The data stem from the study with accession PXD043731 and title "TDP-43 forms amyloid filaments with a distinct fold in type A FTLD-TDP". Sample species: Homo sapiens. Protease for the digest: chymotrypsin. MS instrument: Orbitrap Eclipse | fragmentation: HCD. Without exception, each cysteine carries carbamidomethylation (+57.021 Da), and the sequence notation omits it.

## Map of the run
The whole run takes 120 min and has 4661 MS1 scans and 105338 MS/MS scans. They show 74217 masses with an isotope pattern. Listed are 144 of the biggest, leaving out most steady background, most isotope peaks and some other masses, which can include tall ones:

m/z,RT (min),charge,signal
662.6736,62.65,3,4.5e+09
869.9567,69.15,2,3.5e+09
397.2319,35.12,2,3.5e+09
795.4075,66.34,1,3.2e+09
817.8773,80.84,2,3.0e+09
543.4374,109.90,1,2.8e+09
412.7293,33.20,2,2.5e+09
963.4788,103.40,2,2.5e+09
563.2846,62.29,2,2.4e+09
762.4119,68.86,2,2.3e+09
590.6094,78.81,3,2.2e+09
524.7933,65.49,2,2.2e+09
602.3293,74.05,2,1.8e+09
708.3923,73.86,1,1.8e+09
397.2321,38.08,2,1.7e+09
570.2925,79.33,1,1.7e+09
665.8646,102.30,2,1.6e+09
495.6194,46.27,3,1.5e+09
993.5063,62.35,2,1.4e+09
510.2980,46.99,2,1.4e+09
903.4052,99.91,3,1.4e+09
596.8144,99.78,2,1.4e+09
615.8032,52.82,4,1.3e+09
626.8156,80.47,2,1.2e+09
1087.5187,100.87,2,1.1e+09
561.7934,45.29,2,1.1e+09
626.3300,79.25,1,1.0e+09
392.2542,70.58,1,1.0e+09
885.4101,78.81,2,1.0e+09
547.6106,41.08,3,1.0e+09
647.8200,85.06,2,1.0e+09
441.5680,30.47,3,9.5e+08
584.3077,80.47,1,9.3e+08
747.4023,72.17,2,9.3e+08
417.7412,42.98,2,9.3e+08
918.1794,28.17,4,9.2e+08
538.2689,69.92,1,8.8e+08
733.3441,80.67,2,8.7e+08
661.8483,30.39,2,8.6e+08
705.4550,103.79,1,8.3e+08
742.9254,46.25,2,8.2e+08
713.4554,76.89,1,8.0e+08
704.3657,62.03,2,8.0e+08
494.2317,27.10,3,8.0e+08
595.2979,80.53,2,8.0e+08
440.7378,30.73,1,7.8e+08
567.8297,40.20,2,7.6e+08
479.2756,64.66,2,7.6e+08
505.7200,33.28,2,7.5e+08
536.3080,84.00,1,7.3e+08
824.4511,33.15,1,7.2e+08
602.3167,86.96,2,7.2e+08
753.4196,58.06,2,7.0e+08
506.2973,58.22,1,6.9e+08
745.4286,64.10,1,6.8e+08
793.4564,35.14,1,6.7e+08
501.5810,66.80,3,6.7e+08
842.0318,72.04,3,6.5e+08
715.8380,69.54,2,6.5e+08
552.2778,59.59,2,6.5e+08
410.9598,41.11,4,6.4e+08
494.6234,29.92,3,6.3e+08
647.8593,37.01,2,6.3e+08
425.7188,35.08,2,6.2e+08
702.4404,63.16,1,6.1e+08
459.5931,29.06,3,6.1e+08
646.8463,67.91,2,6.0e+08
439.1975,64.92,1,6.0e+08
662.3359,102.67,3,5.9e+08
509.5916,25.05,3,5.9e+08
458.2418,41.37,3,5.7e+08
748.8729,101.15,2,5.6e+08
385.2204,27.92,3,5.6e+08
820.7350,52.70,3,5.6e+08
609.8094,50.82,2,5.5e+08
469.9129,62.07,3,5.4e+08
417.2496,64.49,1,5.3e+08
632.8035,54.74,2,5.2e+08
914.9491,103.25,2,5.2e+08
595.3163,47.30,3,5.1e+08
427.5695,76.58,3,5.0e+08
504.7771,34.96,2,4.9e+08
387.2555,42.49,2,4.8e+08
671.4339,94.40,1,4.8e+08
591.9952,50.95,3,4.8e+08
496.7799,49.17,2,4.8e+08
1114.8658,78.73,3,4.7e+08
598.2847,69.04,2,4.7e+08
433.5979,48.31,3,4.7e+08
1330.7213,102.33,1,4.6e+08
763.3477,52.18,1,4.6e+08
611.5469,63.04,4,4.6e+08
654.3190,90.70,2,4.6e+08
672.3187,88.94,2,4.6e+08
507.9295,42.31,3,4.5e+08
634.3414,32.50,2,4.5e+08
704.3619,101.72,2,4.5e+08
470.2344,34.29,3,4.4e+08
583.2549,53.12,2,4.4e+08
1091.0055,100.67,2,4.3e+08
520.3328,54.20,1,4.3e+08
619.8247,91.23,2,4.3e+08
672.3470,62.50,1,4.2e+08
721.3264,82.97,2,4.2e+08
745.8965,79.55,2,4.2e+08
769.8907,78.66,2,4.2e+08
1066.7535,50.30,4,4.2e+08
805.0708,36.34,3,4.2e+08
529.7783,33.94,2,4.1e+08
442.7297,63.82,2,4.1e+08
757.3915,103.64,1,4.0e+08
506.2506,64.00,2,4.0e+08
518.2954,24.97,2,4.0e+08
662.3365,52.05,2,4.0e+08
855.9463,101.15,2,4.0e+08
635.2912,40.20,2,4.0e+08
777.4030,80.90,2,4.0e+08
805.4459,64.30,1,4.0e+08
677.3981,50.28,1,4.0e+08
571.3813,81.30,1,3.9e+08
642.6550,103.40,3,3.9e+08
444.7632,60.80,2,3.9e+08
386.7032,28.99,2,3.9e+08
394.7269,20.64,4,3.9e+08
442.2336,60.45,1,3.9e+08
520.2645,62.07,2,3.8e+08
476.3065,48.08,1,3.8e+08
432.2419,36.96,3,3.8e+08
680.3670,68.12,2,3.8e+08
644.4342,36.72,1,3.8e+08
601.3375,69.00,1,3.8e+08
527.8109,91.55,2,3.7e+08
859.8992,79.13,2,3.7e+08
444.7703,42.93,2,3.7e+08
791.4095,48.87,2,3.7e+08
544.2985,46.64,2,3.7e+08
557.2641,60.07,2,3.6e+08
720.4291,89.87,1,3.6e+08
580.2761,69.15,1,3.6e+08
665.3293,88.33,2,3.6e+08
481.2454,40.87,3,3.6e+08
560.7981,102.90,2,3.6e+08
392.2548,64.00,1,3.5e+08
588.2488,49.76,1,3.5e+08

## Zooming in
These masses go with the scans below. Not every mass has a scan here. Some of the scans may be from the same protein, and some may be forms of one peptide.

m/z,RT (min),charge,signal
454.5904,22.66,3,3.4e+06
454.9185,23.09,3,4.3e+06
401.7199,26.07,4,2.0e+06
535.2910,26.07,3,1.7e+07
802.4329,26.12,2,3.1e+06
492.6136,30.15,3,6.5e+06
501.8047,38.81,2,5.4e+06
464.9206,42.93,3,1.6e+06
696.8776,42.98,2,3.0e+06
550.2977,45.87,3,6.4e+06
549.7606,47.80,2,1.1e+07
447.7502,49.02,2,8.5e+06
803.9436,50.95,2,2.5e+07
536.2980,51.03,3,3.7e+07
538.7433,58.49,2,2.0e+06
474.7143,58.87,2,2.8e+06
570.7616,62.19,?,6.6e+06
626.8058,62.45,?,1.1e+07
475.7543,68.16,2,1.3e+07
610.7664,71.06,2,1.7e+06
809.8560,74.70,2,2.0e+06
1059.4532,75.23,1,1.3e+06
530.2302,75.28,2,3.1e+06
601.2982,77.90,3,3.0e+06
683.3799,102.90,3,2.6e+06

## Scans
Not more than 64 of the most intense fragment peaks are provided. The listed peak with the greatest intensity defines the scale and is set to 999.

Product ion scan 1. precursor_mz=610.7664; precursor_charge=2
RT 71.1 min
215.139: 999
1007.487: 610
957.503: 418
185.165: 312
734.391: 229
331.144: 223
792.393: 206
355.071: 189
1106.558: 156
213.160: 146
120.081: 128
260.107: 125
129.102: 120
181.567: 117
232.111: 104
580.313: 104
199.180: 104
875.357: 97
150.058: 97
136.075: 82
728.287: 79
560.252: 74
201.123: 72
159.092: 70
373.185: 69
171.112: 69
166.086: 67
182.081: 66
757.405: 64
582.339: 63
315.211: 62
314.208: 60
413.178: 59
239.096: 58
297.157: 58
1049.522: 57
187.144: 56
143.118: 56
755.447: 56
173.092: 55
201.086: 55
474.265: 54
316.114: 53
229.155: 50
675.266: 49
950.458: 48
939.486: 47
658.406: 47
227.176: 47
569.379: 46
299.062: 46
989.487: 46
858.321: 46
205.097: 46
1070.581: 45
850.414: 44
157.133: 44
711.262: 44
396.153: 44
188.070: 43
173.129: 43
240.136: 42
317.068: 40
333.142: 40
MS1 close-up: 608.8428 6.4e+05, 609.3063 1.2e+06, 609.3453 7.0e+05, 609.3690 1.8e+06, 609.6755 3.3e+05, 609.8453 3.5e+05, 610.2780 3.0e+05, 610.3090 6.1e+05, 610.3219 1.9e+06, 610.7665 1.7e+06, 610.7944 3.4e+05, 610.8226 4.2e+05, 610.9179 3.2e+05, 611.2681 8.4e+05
Peak labels:
215.139 → y2
201.086 → b2
316.114 → b3
728.287 → b7
875.357 → b8
711.262 → b7-NH3
858.321 → b8-NH3
173.092 → a2
413.178 → internal-PSNN
120.081 → Imm-F
Shortlist:
- AEDPSNNFMPV	confident
Protein: Methylcrotonoyl-CoA carboxylase subunit alpha, mitochondrial (MCCC1, Q96RQ3)

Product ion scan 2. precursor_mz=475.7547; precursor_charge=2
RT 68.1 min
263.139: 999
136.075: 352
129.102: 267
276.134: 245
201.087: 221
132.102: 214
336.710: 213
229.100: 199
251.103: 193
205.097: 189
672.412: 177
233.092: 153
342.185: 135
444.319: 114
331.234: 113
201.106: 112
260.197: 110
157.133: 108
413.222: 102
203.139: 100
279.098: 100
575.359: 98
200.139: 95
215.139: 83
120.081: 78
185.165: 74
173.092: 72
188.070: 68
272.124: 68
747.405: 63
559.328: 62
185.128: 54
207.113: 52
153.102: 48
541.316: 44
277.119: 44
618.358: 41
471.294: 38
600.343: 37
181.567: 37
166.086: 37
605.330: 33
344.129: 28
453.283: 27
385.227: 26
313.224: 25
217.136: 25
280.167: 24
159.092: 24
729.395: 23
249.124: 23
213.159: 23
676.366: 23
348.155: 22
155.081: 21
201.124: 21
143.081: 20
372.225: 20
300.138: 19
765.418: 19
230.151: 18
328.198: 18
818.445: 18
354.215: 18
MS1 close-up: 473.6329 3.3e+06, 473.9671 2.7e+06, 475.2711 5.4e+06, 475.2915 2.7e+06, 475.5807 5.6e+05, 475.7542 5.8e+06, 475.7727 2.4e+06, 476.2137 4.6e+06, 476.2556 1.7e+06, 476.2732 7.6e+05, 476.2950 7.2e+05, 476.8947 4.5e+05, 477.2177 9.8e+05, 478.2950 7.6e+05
Peak labels:
132.102 → y1
260.197 → y2
331.234 → y3
444.319 → y4
575.359 → y5
672.412 → y6
336.710 → y6²⁺
279.098 → b2
313.224 → y3-H2O
328.198 → y6-NH3²⁺
251.103 → a2
348.155 → a3
342.185 → internal-PMI
344.129 → internal-DPM
413.222 → internal-PMIA
541.316 → internal-PMIAK
136.075 → Imm-Y
Shortlist:
- YDPMIAKL	confident
Protein: Methylcrotonoyl-CoA carboxylase subunit alpha, mitochondrial (MCCC1, Q96RQ3)

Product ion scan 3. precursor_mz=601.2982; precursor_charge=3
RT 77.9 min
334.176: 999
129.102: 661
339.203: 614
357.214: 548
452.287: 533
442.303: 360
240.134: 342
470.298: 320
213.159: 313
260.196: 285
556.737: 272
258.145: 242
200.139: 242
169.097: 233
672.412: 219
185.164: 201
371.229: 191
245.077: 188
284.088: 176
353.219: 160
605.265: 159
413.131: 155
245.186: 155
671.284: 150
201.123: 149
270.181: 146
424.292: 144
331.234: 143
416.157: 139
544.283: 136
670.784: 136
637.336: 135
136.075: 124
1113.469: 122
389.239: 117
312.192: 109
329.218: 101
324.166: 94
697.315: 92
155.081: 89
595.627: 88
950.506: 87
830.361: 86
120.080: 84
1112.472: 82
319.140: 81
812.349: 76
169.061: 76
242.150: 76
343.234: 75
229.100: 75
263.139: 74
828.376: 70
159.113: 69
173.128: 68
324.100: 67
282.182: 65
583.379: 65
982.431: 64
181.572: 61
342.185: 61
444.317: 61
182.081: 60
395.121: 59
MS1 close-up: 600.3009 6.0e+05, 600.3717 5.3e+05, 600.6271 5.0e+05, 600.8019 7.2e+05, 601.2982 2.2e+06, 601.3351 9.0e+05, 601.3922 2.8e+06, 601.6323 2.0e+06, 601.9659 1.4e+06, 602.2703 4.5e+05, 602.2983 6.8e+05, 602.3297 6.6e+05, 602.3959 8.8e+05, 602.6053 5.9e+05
Against scan 2, this peptide measures about 851.38 Da heavier. Shared peaks include that scan's y2, y3, y4 and y6.
Peak labels:
260.196 → y2
331.234 → y3
444.317 → y4
672.412 → y6
950.506 → y8
544.283 → y9²⁺
637.336 → y11²⁺
169.061 → b2-NH3
284.088 → b3-NH3
413.131 → b4-NH3
697.315 → b7-H2O
1112.472 → b10-H2O
556.737 → b10-H2O²⁺
605.265 → b11-H2O²⁺
670.784 → b12-H2O²⁺
595.627 → precursor-NH3³⁺
324.166 → internal-SVH
342.185 → internal-PMI
416.157 → internal-HYD
136.075 → Imm-Y
671.284 → b12-H2O²⁺ M+1
Shortlist:
- QGDEVSVHYDPMIAKL	fairly confident
Protein: Methylcrotonoyl-CoA carboxylase subunit alpha, mitochondrial (MCCC1, Q96RQ3)

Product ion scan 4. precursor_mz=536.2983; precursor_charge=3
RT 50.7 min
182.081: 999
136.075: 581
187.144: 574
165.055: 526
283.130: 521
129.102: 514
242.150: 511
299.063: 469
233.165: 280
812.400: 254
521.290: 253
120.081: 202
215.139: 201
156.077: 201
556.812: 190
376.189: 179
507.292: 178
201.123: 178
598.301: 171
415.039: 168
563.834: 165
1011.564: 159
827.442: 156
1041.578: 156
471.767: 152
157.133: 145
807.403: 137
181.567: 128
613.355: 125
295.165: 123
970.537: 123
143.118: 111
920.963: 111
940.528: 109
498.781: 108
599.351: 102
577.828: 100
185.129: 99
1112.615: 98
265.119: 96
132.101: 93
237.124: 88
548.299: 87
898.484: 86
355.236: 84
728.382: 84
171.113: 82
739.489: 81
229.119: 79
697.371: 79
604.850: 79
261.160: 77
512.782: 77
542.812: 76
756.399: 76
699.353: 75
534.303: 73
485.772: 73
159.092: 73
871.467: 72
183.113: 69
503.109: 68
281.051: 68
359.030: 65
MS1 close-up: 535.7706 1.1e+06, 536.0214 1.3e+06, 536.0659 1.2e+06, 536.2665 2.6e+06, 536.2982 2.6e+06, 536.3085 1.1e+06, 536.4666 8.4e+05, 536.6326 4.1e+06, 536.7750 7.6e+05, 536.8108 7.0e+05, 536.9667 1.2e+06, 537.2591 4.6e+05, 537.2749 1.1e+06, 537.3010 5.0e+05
Peak labels:
182.081 → y1
283.130 → y2
215.139 → b2
871.467 → b8
970.537 → b9
485.772 → b9²⁺
1041.578 → b10
521.290 → b10²⁺
577.828 → b11²⁺
613.355 → b12²⁺
265.119 → y2-H2O
512.782 → b10-NH3²⁺
187.144 → a2
355.236 → internal-VAIA
136.075 → Imm-Y
Shortlist:
- TLKDGKNNVAIAVTY	confident
Protein: Methylcrotonoyl-CoA carboxylase subunit alpha, mitochondrial (MCCC1, Q96RQ3)

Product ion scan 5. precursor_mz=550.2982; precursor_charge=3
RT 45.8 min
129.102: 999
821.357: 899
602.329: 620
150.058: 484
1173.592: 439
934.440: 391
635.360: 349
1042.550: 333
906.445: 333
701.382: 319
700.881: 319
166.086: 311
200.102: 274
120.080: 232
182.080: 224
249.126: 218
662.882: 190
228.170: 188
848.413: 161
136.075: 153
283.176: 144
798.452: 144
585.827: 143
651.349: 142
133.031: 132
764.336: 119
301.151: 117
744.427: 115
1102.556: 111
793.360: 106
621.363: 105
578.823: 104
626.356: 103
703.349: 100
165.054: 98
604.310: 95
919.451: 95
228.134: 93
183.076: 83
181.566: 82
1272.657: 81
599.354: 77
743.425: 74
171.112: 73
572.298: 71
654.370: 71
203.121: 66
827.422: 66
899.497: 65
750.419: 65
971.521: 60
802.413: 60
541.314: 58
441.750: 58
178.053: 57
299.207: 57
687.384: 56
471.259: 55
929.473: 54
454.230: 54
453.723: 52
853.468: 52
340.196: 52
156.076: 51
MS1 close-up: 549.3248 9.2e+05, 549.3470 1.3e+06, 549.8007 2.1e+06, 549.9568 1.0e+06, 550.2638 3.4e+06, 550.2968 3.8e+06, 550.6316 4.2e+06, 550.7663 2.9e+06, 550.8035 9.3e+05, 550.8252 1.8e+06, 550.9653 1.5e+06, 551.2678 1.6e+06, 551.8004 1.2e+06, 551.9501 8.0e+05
Peak labels:
150.058 → y1
249.126 → y2
228.170 → b2
299.207 → b3
471.259 → b5
599.354 → b6
578.823 → b12²⁺
635.360 → b13²⁺
700.881 → b14²⁺
750.419 → b15²⁺
934.440 → y9-NH3
454.230 → b5-NH3
626.356 → b13-H2O²⁺
301.151 → internal-GDK
701.382 → b14²⁺ M+1
Shortlist:
- VKAGDKVKAGDSLMVM	confident
Protein: Methylcrotonoyl-CoA carboxylase subunit alpha, mitochondrial (MCCC1, Q96RQ3)

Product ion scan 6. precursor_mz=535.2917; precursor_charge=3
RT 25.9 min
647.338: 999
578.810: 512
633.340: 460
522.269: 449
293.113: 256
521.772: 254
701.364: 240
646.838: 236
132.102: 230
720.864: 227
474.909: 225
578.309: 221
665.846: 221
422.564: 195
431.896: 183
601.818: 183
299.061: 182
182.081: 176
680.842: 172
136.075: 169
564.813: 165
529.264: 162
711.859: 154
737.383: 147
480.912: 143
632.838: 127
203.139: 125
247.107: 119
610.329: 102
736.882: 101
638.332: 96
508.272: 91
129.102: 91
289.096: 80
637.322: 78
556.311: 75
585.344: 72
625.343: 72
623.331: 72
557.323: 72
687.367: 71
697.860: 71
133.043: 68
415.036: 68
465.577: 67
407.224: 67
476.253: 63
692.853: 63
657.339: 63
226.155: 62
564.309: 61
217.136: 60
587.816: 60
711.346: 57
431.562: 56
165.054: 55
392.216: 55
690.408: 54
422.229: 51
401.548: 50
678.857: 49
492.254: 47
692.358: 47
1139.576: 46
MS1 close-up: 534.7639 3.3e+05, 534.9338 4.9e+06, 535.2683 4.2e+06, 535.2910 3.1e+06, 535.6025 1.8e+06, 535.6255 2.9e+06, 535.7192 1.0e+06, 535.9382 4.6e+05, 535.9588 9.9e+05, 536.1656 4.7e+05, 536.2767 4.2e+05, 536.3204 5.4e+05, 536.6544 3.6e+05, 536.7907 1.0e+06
Peak labels:
132.102 → y1
203.139 → y2
585.344 → b6
601.818 → b11²⁺
665.846 → b12²⁺
701.364 → b13²⁺
736.882 → b14²⁺
657.339 → b12-NH3²⁺
692.358 → b13-H2O²⁺
692.853 → b13-NH3²⁺
133.043 → Imm-C(cam)
737.383 → b14²⁺ M+1
Shortlist:
- SRKAAAKESLCQAAL	fairly confident
Protein: Methylcrotonoyl-CoA carboxylase subunit alpha, mitochondrial (MCCC1, Q96RQ3)

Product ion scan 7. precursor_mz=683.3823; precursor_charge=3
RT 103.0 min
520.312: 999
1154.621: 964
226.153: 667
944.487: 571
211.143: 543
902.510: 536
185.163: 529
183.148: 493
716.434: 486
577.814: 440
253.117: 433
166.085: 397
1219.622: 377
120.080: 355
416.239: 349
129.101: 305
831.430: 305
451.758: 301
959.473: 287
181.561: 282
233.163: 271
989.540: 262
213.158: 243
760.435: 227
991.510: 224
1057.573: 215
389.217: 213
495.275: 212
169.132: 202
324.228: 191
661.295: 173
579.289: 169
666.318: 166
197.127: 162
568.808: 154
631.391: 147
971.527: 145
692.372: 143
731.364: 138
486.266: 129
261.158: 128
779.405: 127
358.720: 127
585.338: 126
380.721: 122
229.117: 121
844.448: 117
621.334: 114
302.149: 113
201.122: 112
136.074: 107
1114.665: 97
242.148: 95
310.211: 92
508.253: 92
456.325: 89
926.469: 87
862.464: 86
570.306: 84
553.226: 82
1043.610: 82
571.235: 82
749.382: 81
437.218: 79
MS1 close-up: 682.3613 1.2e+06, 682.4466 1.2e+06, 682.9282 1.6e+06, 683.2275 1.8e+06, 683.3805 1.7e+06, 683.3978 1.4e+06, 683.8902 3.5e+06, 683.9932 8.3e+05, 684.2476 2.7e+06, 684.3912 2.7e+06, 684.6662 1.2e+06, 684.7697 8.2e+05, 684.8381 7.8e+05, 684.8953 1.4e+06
Peak labels:
520.312 → y4
716.434 → y6
358.720 → y6²⁺
261.158 → b2
749.382 → b7
862.464 → b8
991.510 → b9
1219.622 → b11
731.364 → b7-H2O
844.448 → b8-H2O
233.163 → a2
310.211 → internal-IPV
389.217 → internal-PKY
585.338 → internal-PVPKY
120.080 → Imm-F
136.074 → Imm-Y
Shortlist:
- LFSKEGSIEIDIPVPKYL	fairly confident
Protein: Methylcrotonoyl-CoA carboxylase subunit alpha, mitochondrial (MCCC1, Q96RQ3)

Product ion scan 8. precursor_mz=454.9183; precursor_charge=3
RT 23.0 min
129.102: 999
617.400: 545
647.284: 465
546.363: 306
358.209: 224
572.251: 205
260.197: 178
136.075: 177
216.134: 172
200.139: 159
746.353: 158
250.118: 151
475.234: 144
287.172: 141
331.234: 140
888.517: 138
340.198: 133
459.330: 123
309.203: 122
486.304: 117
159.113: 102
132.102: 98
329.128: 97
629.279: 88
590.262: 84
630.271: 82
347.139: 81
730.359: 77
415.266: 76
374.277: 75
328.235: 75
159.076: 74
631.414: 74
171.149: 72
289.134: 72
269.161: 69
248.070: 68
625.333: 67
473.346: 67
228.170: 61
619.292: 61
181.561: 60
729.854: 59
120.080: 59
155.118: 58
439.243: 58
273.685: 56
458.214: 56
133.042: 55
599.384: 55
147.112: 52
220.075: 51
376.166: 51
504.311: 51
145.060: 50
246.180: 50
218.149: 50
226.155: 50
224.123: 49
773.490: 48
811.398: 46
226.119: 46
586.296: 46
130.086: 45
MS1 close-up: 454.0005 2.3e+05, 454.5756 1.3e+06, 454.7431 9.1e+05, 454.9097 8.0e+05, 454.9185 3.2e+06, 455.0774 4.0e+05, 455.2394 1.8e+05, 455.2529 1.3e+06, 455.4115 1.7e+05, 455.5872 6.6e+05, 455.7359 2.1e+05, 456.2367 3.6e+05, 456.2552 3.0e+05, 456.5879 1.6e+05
Peak labels:
132.102 → y1
260.197 → y2
331.234 → y3
459.330 → y4
546.363 → y5
273.685 → y5²⁺
617.400 → y6
309.203 → y6²⁺
773.490 → y8
888.517 → y9
289.134 → b2
376.166 → b3
475.234 → b4
590.262 → b5
647.284 → b6
746.353 → b7
599.384 → y6-H2O
572.251 → b5-H2O
629.279 → b6-H2O
619.292 → a6
159.076 → internal-AS
200.139 → internal-KA
216.134 → internal-SK
220.075 → internal-CS-CO
248.070 → internal-CS
269.161 → internal-ASK-H2O
287.172 → internal-ASK
328.235 → internal-KAK
329.128 → internal-CSV-H2O
347.139 → internal-CSV
358.209 → internal-ASKA
415.266 → internal-SKAK
133.042 → Imm-C(cam)
Shortlist:
- KCSVN[Deamidated]GVASKAKL	confident
Protein: Methylcrotonoyl-CoA carboxylase subunit alpha, mitochondrial (MCCC1, Q96RQ3)

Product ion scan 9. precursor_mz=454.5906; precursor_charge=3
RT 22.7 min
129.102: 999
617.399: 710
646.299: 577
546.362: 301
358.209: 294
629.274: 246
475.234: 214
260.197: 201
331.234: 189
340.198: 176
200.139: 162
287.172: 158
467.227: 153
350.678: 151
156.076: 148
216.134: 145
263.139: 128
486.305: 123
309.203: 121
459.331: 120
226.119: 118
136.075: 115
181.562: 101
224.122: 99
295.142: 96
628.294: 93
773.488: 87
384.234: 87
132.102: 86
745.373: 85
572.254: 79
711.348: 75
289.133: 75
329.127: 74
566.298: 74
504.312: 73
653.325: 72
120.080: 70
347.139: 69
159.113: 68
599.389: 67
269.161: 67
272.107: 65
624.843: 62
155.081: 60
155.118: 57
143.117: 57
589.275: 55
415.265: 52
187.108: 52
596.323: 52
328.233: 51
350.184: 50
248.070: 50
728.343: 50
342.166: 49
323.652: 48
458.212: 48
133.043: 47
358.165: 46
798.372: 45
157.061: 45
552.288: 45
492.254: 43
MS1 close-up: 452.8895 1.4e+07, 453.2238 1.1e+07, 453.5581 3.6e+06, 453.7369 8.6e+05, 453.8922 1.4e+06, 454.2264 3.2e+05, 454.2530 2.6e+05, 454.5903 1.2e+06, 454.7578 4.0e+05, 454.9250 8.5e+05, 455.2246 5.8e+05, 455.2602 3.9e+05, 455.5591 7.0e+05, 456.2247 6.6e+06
Against scan 8, this peptide measures about 0.98 Da lighter. The peaks in common include scan 8's y1, y2, y3, y4, y5, y6, y6²⁺ and y8. Shifted by that mass: scan 8's b5 to 589.275, b6 to 646.299, b7 to 745.373.
Peak labels:
132.102 → y1
260.197 → y2
331.234 → y3
459.331 → y4
546.362 → y5
617.399 → y6
309.203 → y6²⁺
773.488 → y8
289.133 → b2
475.234 → b4
589.275 → b5
295.142 → b5²⁺
646.299 → b6
323.652 → b6²⁺
745.373 → b7
599.389 → y6-H2O
272.107 → b2-NH3
458.212 → b4-NH3
572.254 → b5-NH3
628.294 → b6-H2O
629.274 → b6-NH3
728.343 → b7-NH3
159.113 → internal-SV-CO
187.108 → internal-SV
200.139 → internal-KA
216.134 → internal-SK
248.070 → internal-CS
269.161 → internal-ASK-H2O
287.172 → internal-ASK
328.233 → internal-KAK
329.127 → internal-CSV-H2O
347.139 → internal-CSV
358.209 → internal-ASKA
415.265 → internal-SKAK
133.043 → Imm-C(cam)
Shortlist:
- KCSVNGVASKAKL	confident
Protein: Methylcrotonoyl-CoA carboxylase subunit alpha, mitochondrial (MCCC1, Q96RQ3)

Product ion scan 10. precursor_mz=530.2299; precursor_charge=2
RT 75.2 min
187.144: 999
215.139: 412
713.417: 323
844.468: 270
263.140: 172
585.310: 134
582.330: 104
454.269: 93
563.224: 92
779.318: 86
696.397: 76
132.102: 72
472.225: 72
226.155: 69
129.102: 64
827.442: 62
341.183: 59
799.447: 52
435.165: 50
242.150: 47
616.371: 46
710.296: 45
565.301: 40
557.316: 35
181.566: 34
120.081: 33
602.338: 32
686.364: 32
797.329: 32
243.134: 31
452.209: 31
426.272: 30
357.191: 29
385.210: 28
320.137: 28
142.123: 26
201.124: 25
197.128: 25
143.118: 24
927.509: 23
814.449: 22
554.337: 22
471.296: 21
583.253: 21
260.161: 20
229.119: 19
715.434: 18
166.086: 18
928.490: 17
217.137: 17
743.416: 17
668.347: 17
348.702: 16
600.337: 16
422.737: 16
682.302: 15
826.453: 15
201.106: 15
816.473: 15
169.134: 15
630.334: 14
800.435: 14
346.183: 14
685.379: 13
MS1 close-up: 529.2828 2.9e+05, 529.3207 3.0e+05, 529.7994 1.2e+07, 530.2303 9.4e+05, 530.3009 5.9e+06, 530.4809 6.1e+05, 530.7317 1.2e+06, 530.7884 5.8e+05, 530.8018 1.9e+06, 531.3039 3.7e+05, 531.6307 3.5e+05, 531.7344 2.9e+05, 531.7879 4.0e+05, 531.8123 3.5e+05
Peak labels:
166.086 → y1
263.140 → y2
320.137 → b3
435.165 → b4
563.224 → b5
710.296 → b6
797.329 → b7
779.318 → b7-H2O
682.302 → a6
120.081 → Imm-F
Shortlist:
- [Gln->pyro-Glu]-QAHDQFSPF	fairly confident
Protein: Methylcrotonoyl-CoA carboxylase subunit alpha, mitochondrial (MCCC1, Q96RQ3)

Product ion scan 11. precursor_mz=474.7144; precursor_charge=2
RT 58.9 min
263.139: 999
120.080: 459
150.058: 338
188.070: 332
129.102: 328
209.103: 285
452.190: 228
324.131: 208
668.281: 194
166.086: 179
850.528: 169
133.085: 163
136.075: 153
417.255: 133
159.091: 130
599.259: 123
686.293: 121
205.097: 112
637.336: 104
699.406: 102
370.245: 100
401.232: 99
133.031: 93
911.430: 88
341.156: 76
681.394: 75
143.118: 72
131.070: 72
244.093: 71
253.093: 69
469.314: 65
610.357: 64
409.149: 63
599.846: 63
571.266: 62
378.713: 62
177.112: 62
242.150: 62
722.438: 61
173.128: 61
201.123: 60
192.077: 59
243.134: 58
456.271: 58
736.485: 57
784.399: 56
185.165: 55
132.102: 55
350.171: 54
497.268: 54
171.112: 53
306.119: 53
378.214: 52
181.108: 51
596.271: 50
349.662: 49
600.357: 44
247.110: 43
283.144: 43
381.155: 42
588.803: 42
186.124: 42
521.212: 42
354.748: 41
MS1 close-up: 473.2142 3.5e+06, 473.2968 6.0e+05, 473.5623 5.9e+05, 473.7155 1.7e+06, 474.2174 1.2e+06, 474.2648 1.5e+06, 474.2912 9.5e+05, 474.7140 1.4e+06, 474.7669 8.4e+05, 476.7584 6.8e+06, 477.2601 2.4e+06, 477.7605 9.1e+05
Relative to scan 10, this peptide measures about 111.03 Da lighter. Shared peaks include scan 10's y1 and y2. Shifted by that mass: that scan's b3 to 209.103 (b2 here), b4 to 324.131 (b3 here), b5 to 452.190 (b4 here), b6 to 599.259 (b5 here), b7 to 686.293 (b6 here).
Peak labels:
166.086 → y1
263.139 → y2
350.171 → y3
209.103 → b2
324.131 → b3
452.190 → b4
599.259 → b5
686.293 → b6
306.119 → b3-H2O
668.281 → b6-H2O
181.108 → a2
571.266 → a5
381.155 → internal-HDQ
120.080 → Imm-F
Shortlist:
- AHDQFSPF	confident
Protein: Methylcrotonoyl-CoA carboxylase subunit alpha, mitochondrial (MCCC1, Q96RQ3)

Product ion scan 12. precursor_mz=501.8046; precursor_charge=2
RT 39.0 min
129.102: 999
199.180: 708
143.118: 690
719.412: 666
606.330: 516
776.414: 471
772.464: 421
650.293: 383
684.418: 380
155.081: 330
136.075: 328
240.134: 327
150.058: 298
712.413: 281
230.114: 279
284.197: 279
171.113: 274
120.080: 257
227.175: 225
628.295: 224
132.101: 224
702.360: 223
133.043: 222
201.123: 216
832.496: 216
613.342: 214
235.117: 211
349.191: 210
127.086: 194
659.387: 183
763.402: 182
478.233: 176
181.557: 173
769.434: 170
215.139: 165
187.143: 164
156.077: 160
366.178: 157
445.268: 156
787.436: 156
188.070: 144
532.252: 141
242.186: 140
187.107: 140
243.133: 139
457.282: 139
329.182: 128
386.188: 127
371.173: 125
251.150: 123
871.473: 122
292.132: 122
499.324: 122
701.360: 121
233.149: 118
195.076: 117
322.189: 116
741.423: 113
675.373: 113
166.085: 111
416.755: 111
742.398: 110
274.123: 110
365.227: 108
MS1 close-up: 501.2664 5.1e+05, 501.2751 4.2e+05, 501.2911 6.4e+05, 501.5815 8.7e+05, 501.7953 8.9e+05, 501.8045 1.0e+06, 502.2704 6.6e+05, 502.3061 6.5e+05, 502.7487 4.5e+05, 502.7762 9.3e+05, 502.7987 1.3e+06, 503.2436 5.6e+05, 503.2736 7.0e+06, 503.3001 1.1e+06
Peak labels:
150.058 → y1
349.191 → y3
478.233 → y4
606.330 → y5
719.412 → y6
832.496 → y7
416.755 → y7²⁺
171.113 → b2
284.197 → b3
143.118 → a2
329.182 → internal-EKA
499.324 → internal-LKEK
Shortlist:
- GLILKEKAM	confident
Protein: Methylcrotonoyl-CoA carboxylase subunit alpha, mitochondrial (MCCC1, Q96RQ3)

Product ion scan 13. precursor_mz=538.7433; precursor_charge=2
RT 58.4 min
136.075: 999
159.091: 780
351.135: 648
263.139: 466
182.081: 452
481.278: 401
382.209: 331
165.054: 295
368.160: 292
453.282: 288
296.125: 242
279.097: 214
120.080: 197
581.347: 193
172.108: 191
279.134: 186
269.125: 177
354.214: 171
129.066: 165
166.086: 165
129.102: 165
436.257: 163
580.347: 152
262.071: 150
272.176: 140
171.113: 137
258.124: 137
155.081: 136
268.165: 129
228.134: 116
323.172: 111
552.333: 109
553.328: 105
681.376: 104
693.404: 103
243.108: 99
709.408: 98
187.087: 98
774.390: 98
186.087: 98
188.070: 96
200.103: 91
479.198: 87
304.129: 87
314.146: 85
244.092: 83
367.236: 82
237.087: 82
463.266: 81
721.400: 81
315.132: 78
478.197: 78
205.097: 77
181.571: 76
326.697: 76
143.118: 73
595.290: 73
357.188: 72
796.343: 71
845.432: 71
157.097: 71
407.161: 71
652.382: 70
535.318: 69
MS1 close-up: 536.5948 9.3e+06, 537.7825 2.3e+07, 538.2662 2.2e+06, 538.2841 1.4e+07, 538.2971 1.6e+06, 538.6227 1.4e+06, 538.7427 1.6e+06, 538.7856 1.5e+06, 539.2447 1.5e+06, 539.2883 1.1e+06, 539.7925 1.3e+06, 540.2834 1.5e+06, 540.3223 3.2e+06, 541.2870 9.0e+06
Peak labels:
166.086 → y1
263.139 → y2
200.103 → b2
796.343 → b7-H2O
172.108 → a2
120.080 → Imm-F
Shortlist:
- QAHDQFSPF	leaning
Protein: Methylcrotonoyl-CoA carboxylase subunit alpha, mitochondrial (MCCC1, Q96RQ3), if the peptide is right

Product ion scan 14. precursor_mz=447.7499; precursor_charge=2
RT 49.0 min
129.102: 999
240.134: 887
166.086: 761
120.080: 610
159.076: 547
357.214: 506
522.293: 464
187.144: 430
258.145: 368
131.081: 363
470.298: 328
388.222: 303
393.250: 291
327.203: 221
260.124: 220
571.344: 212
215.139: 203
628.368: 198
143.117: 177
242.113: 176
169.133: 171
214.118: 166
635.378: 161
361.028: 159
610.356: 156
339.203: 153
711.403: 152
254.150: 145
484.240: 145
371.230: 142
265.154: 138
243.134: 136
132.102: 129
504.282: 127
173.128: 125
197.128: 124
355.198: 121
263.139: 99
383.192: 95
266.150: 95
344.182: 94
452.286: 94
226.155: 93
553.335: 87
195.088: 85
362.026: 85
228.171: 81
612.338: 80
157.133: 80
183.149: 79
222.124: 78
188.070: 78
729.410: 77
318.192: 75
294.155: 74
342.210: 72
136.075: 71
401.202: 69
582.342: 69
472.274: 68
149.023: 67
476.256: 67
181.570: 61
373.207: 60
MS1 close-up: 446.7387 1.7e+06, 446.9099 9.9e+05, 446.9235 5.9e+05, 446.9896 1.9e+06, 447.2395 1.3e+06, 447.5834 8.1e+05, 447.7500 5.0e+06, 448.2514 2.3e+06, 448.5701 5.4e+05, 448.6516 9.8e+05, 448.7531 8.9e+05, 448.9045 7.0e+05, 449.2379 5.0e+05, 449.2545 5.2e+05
Peak labels:
166.086 → y1
265.154 → y2
393.250 → y3
522.293 → y4
635.378 → y5
318.192 → y5²⁺
159.076 → b2
260.124 → b3
373.207 → b4
729.410 → b7
504.282 → y4-H2O
388.222 → y7-H2O²⁺
242.113 → b3-H2O
355.198 → b4-H2O
484.240 → b5-H2O
612.338 → b6-H2O
711.403 → b7-H2O
131.081 → a2
339.203 → internal-EKV-H2O
344.182 → internal-TIE
357.214 → internal-EKV
371.230 → internal-IEK
401.202 → internal-GTIE
470.298 → internal-IEKV
472.274 → internal-TIEK
120.080 → Imm-F
Shortlist:
- TGTIEKVF	confident
Protein: Methylcrotonoyl-CoA carboxylase subunit alpha, mitochondrial (MCCC1, Q96RQ3)

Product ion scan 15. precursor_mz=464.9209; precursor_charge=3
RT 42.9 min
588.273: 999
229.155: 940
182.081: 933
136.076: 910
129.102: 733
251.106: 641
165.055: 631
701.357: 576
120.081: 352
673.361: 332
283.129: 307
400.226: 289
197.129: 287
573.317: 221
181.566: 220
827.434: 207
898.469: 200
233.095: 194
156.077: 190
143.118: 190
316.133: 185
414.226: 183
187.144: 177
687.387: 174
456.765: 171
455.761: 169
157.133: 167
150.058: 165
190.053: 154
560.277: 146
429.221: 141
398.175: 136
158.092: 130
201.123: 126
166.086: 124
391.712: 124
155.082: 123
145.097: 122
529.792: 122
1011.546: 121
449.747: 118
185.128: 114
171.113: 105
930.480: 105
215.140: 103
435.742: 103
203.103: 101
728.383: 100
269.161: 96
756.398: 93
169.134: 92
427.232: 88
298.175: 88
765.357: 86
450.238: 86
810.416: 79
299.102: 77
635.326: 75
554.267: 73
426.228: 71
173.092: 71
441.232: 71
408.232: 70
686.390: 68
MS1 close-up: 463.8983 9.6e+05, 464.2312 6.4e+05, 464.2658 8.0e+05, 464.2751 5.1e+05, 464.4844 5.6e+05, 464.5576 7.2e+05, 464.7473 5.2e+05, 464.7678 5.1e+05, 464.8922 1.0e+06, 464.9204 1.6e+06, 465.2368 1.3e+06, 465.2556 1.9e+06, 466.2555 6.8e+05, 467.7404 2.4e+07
Compared with scan 4, the neutral mass is about 214.13 Da lighter. Shared peaks include that scan's y1 and y2. Moved by the same mass, divided by the ion's charge: scan 4's b9 to 756.398 (b7 here), b10 to 827.434 (b8 here), b10²⁺ to 414.226 (b8²⁺ here).
Peak labels:
182.081 → y1
283.129 → y2
756.398 → b7
827.434 → b8
414.226 → b8²⁺
1011.546 → b10
810.416 → b8-NH3
136.076 → Imm-Y
Shortlist:
- KDGKNNVAIAVTY	fairly confident
Protein: Methylcrotonoyl-CoA carboxylase subunit alpha, mitochondrial (MCCC1, Q96RQ3)

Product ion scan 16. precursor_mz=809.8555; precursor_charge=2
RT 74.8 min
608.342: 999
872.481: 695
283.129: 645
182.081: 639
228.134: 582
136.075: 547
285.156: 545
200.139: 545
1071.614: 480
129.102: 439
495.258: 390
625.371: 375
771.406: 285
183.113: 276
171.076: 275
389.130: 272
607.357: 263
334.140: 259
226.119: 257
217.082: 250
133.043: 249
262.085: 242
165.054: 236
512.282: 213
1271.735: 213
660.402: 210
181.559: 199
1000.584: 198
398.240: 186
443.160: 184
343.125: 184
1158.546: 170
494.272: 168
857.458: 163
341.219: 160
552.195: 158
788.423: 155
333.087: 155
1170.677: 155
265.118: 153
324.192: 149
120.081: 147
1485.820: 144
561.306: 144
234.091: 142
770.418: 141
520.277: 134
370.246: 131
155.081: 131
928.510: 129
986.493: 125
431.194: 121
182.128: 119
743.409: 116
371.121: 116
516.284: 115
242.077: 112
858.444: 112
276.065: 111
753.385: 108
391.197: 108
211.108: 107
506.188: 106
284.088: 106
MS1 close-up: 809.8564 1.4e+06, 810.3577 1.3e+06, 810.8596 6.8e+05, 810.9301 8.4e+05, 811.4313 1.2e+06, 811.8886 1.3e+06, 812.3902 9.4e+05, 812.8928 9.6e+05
Peak labels:
182.081 → y1
283.129 → y2
443.160 → y3
228.134 → b2
341.219 → b3
398.240 → b4
512.282 → b5
625.371 → b6
788.423 → b7
265.118 → y2-H2O
211.108 → b2-NH3
324.192 → b3-NH3
494.272 → b5-H2O
495.258 → b5-NH3
607.357 → b6-H2O
608.342 → b6-NH3
770.418 → b7-H2O
771.406 → b7-NH3
857.458 → b8-H2O
858.444 → b8-NH3
986.493 → b9-H2O
1158.546 → b11-H2O
200.139 → a2
370.246 → a4
217.082 → internal-SE
234.091 → internal-CT-CO
262.085 → internal-CT
276.065 → internal-DC
285.156 → internal-LGN
333.087 → internal-GDC
389.130 → internal-SEGD
391.197 → internal-NLY
133.043 → Imm-C(cam)
136.075 → Imm-Y
Shortlist:
- QVLGNLYSEGDCTY	confident
Protein: Methylcrotonoyl-CoA carboxylase subunit alpha, mitochondrial (MCCC1, Q96RQ3)

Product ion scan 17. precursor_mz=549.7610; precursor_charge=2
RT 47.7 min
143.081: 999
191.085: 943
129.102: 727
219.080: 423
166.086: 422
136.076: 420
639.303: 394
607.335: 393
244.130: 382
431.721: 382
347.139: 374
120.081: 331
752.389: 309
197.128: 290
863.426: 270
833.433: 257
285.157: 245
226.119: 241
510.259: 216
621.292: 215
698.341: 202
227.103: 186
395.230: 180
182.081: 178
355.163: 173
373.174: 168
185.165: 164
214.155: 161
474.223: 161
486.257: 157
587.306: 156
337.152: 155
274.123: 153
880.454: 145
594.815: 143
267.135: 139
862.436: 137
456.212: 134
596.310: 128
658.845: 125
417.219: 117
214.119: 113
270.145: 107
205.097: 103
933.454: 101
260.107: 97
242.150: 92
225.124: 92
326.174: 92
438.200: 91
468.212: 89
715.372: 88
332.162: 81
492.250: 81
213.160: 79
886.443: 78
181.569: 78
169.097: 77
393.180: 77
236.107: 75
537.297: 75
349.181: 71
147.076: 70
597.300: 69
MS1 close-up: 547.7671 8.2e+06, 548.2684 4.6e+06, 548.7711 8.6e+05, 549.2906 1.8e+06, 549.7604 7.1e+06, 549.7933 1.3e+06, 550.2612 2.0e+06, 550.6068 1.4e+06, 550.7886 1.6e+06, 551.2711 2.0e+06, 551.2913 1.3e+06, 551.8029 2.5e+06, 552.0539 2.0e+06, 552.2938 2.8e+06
Peak labels:
166.086 → y1
267.135 → y2
395.230 → y3
510.259 → y4
639.303 → y5
752.389 → y6
880.454 → y7
219.080 → b2
347.139 → b3
492.250 → y4-H2O
621.292 → y5-H2O
862.436 → y7-H2O
863.426 → y7-NH3
431.721 → y7-H2O²⁺
191.085 → a2
355.163 → internal-EDK-H2O
373.174 → internal-EDK
474.223 → internal-EDKT
486.257 → internal-IEDK
120.081 → Imm-F
Shortlist:
- SMQIEDKTF	confident
Protein: Methylcrotonoyl-CoA carboxylase subunit alpha, mitochondrial (MCCC1, Q96RQ3)

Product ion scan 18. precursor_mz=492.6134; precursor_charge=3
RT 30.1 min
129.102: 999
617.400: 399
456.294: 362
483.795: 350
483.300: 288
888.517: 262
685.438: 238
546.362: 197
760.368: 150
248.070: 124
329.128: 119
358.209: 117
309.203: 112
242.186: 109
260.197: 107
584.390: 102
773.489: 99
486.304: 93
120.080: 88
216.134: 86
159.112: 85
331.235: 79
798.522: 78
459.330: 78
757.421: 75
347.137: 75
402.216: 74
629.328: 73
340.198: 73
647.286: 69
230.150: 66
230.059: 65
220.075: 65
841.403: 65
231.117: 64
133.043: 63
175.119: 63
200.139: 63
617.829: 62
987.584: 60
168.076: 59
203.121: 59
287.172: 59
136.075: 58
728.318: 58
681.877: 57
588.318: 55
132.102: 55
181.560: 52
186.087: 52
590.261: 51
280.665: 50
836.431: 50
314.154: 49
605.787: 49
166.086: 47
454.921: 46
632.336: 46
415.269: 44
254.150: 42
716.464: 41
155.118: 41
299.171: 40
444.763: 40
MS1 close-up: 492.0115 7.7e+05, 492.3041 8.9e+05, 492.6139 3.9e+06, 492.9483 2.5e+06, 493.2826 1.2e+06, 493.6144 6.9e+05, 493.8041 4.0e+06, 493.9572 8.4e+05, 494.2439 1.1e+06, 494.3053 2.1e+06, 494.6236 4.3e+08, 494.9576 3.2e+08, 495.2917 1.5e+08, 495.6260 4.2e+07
Compared with scan 8, the neutral mass is about 113.09 Da heavier. Shared peaks include that scan's y2, y3, y4, y5, y6, y6²⁺, y8 and y9. Shifted by that mass: scan 8's b2 to 402.216 (b3 here), b4 to 588.318 (b5 here), b6 to 760.368 (b7 here).
Peak labels:
132.102 → y1
260.197 → y2
331.235 → y3
459.330 → y4
546.362 → y5
617.400 → y6
309.203 → y6²⁺
716.464 → y7
773.489 → y8
888.517 → y9
444.763 → y9²⁺
987.584 → y10
617.829 → y12²⁺
681.877 → y13²⁺
454.921 → y13³⁺
242.186 → b2
402.216 → b3
588.318 → b5
760.368 → b7
287.172 → internal-ASK
329.128 → internal-CSV-H2O
347.137 → internal-CSV
358.209 → internal-ASKA
415.269 → internal-SKAK
133.043 → Imm-C(cam)
Shortlist:
- LKCSVN[Deamidated]GVASKAKL	confident
Protein: Methylcrotonoyl-CoA carboxylase subunit alpha, mitochondrial (MCCC1, Q96RQ3)

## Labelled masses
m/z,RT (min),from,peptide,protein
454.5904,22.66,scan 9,KCSVNGVASKAKL,MCCC1
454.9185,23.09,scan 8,KCSVN[Deamidated]GVASKAKL,MCCC1
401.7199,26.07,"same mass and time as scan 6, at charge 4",SRKAAAKESLCQAAL,MCCC1
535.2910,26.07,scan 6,SRKAAAKESLCQAAL,MCCC1
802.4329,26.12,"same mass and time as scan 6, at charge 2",SRKAAAKESLCQAAL,MCCC1
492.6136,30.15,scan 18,LKCSVN[Deamidated]GVASKAKL,MCCC1
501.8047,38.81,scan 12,GLILKEKAM,MCCC1
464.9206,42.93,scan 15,KDGKNNVAIAVTY,MCCC1
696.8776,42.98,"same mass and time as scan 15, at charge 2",KDGKNNVAIAVTY,MCCC1
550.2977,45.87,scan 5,VKAGDKVKAGDSLMVM,MCCC1
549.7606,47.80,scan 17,SMQIEDKTF,MCCC1
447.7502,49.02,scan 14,TGTIEKVF,MCCC1
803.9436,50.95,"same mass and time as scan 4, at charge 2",TLKDGKNNVAIAVTY,MCCC1
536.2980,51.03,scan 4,TLKDGKNNVAIAVTY,MCCC1
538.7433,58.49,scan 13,QAHDQFSPF (uncertain),"MCCC1, if the peptide is right"
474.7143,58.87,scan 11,AHDQFSPF,MCCC1
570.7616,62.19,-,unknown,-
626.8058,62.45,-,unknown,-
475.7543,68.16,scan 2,YDPMIAKL,MCCC1
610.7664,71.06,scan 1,AEDPSNNFMPV,MCCC1
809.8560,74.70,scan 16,QVLGNLYSEGDCTY,MCCC1
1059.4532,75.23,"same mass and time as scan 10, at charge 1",[Gln->pyro-Glu]-QAHDQFSPF,MCCC1
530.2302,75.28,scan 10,[Gln->pyro-Glu]-QAHDQFSPF,MCCC1
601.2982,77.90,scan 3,QGDEVSVHYDPMIAKL,MCCC1
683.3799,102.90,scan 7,LFSKEGSIEIDIPVPKYL,MCCC1

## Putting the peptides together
- Scans 1, 2, 3, 4, 5, 6, 7, 8, 9, 10, 11, 12, 14, 15, 16, 17 and 18: 16 peptides of Methylcrotonoyl-CoA carboxylase subunit alpha, mitochondrial (MCCC1, Q96RQ3). These scans cover residues 388-398, 422-437, 499-522, 529-537, 554-568, 575-611, 620-637 and 654-677 of its 725 residues. Scan 13 may belong here too.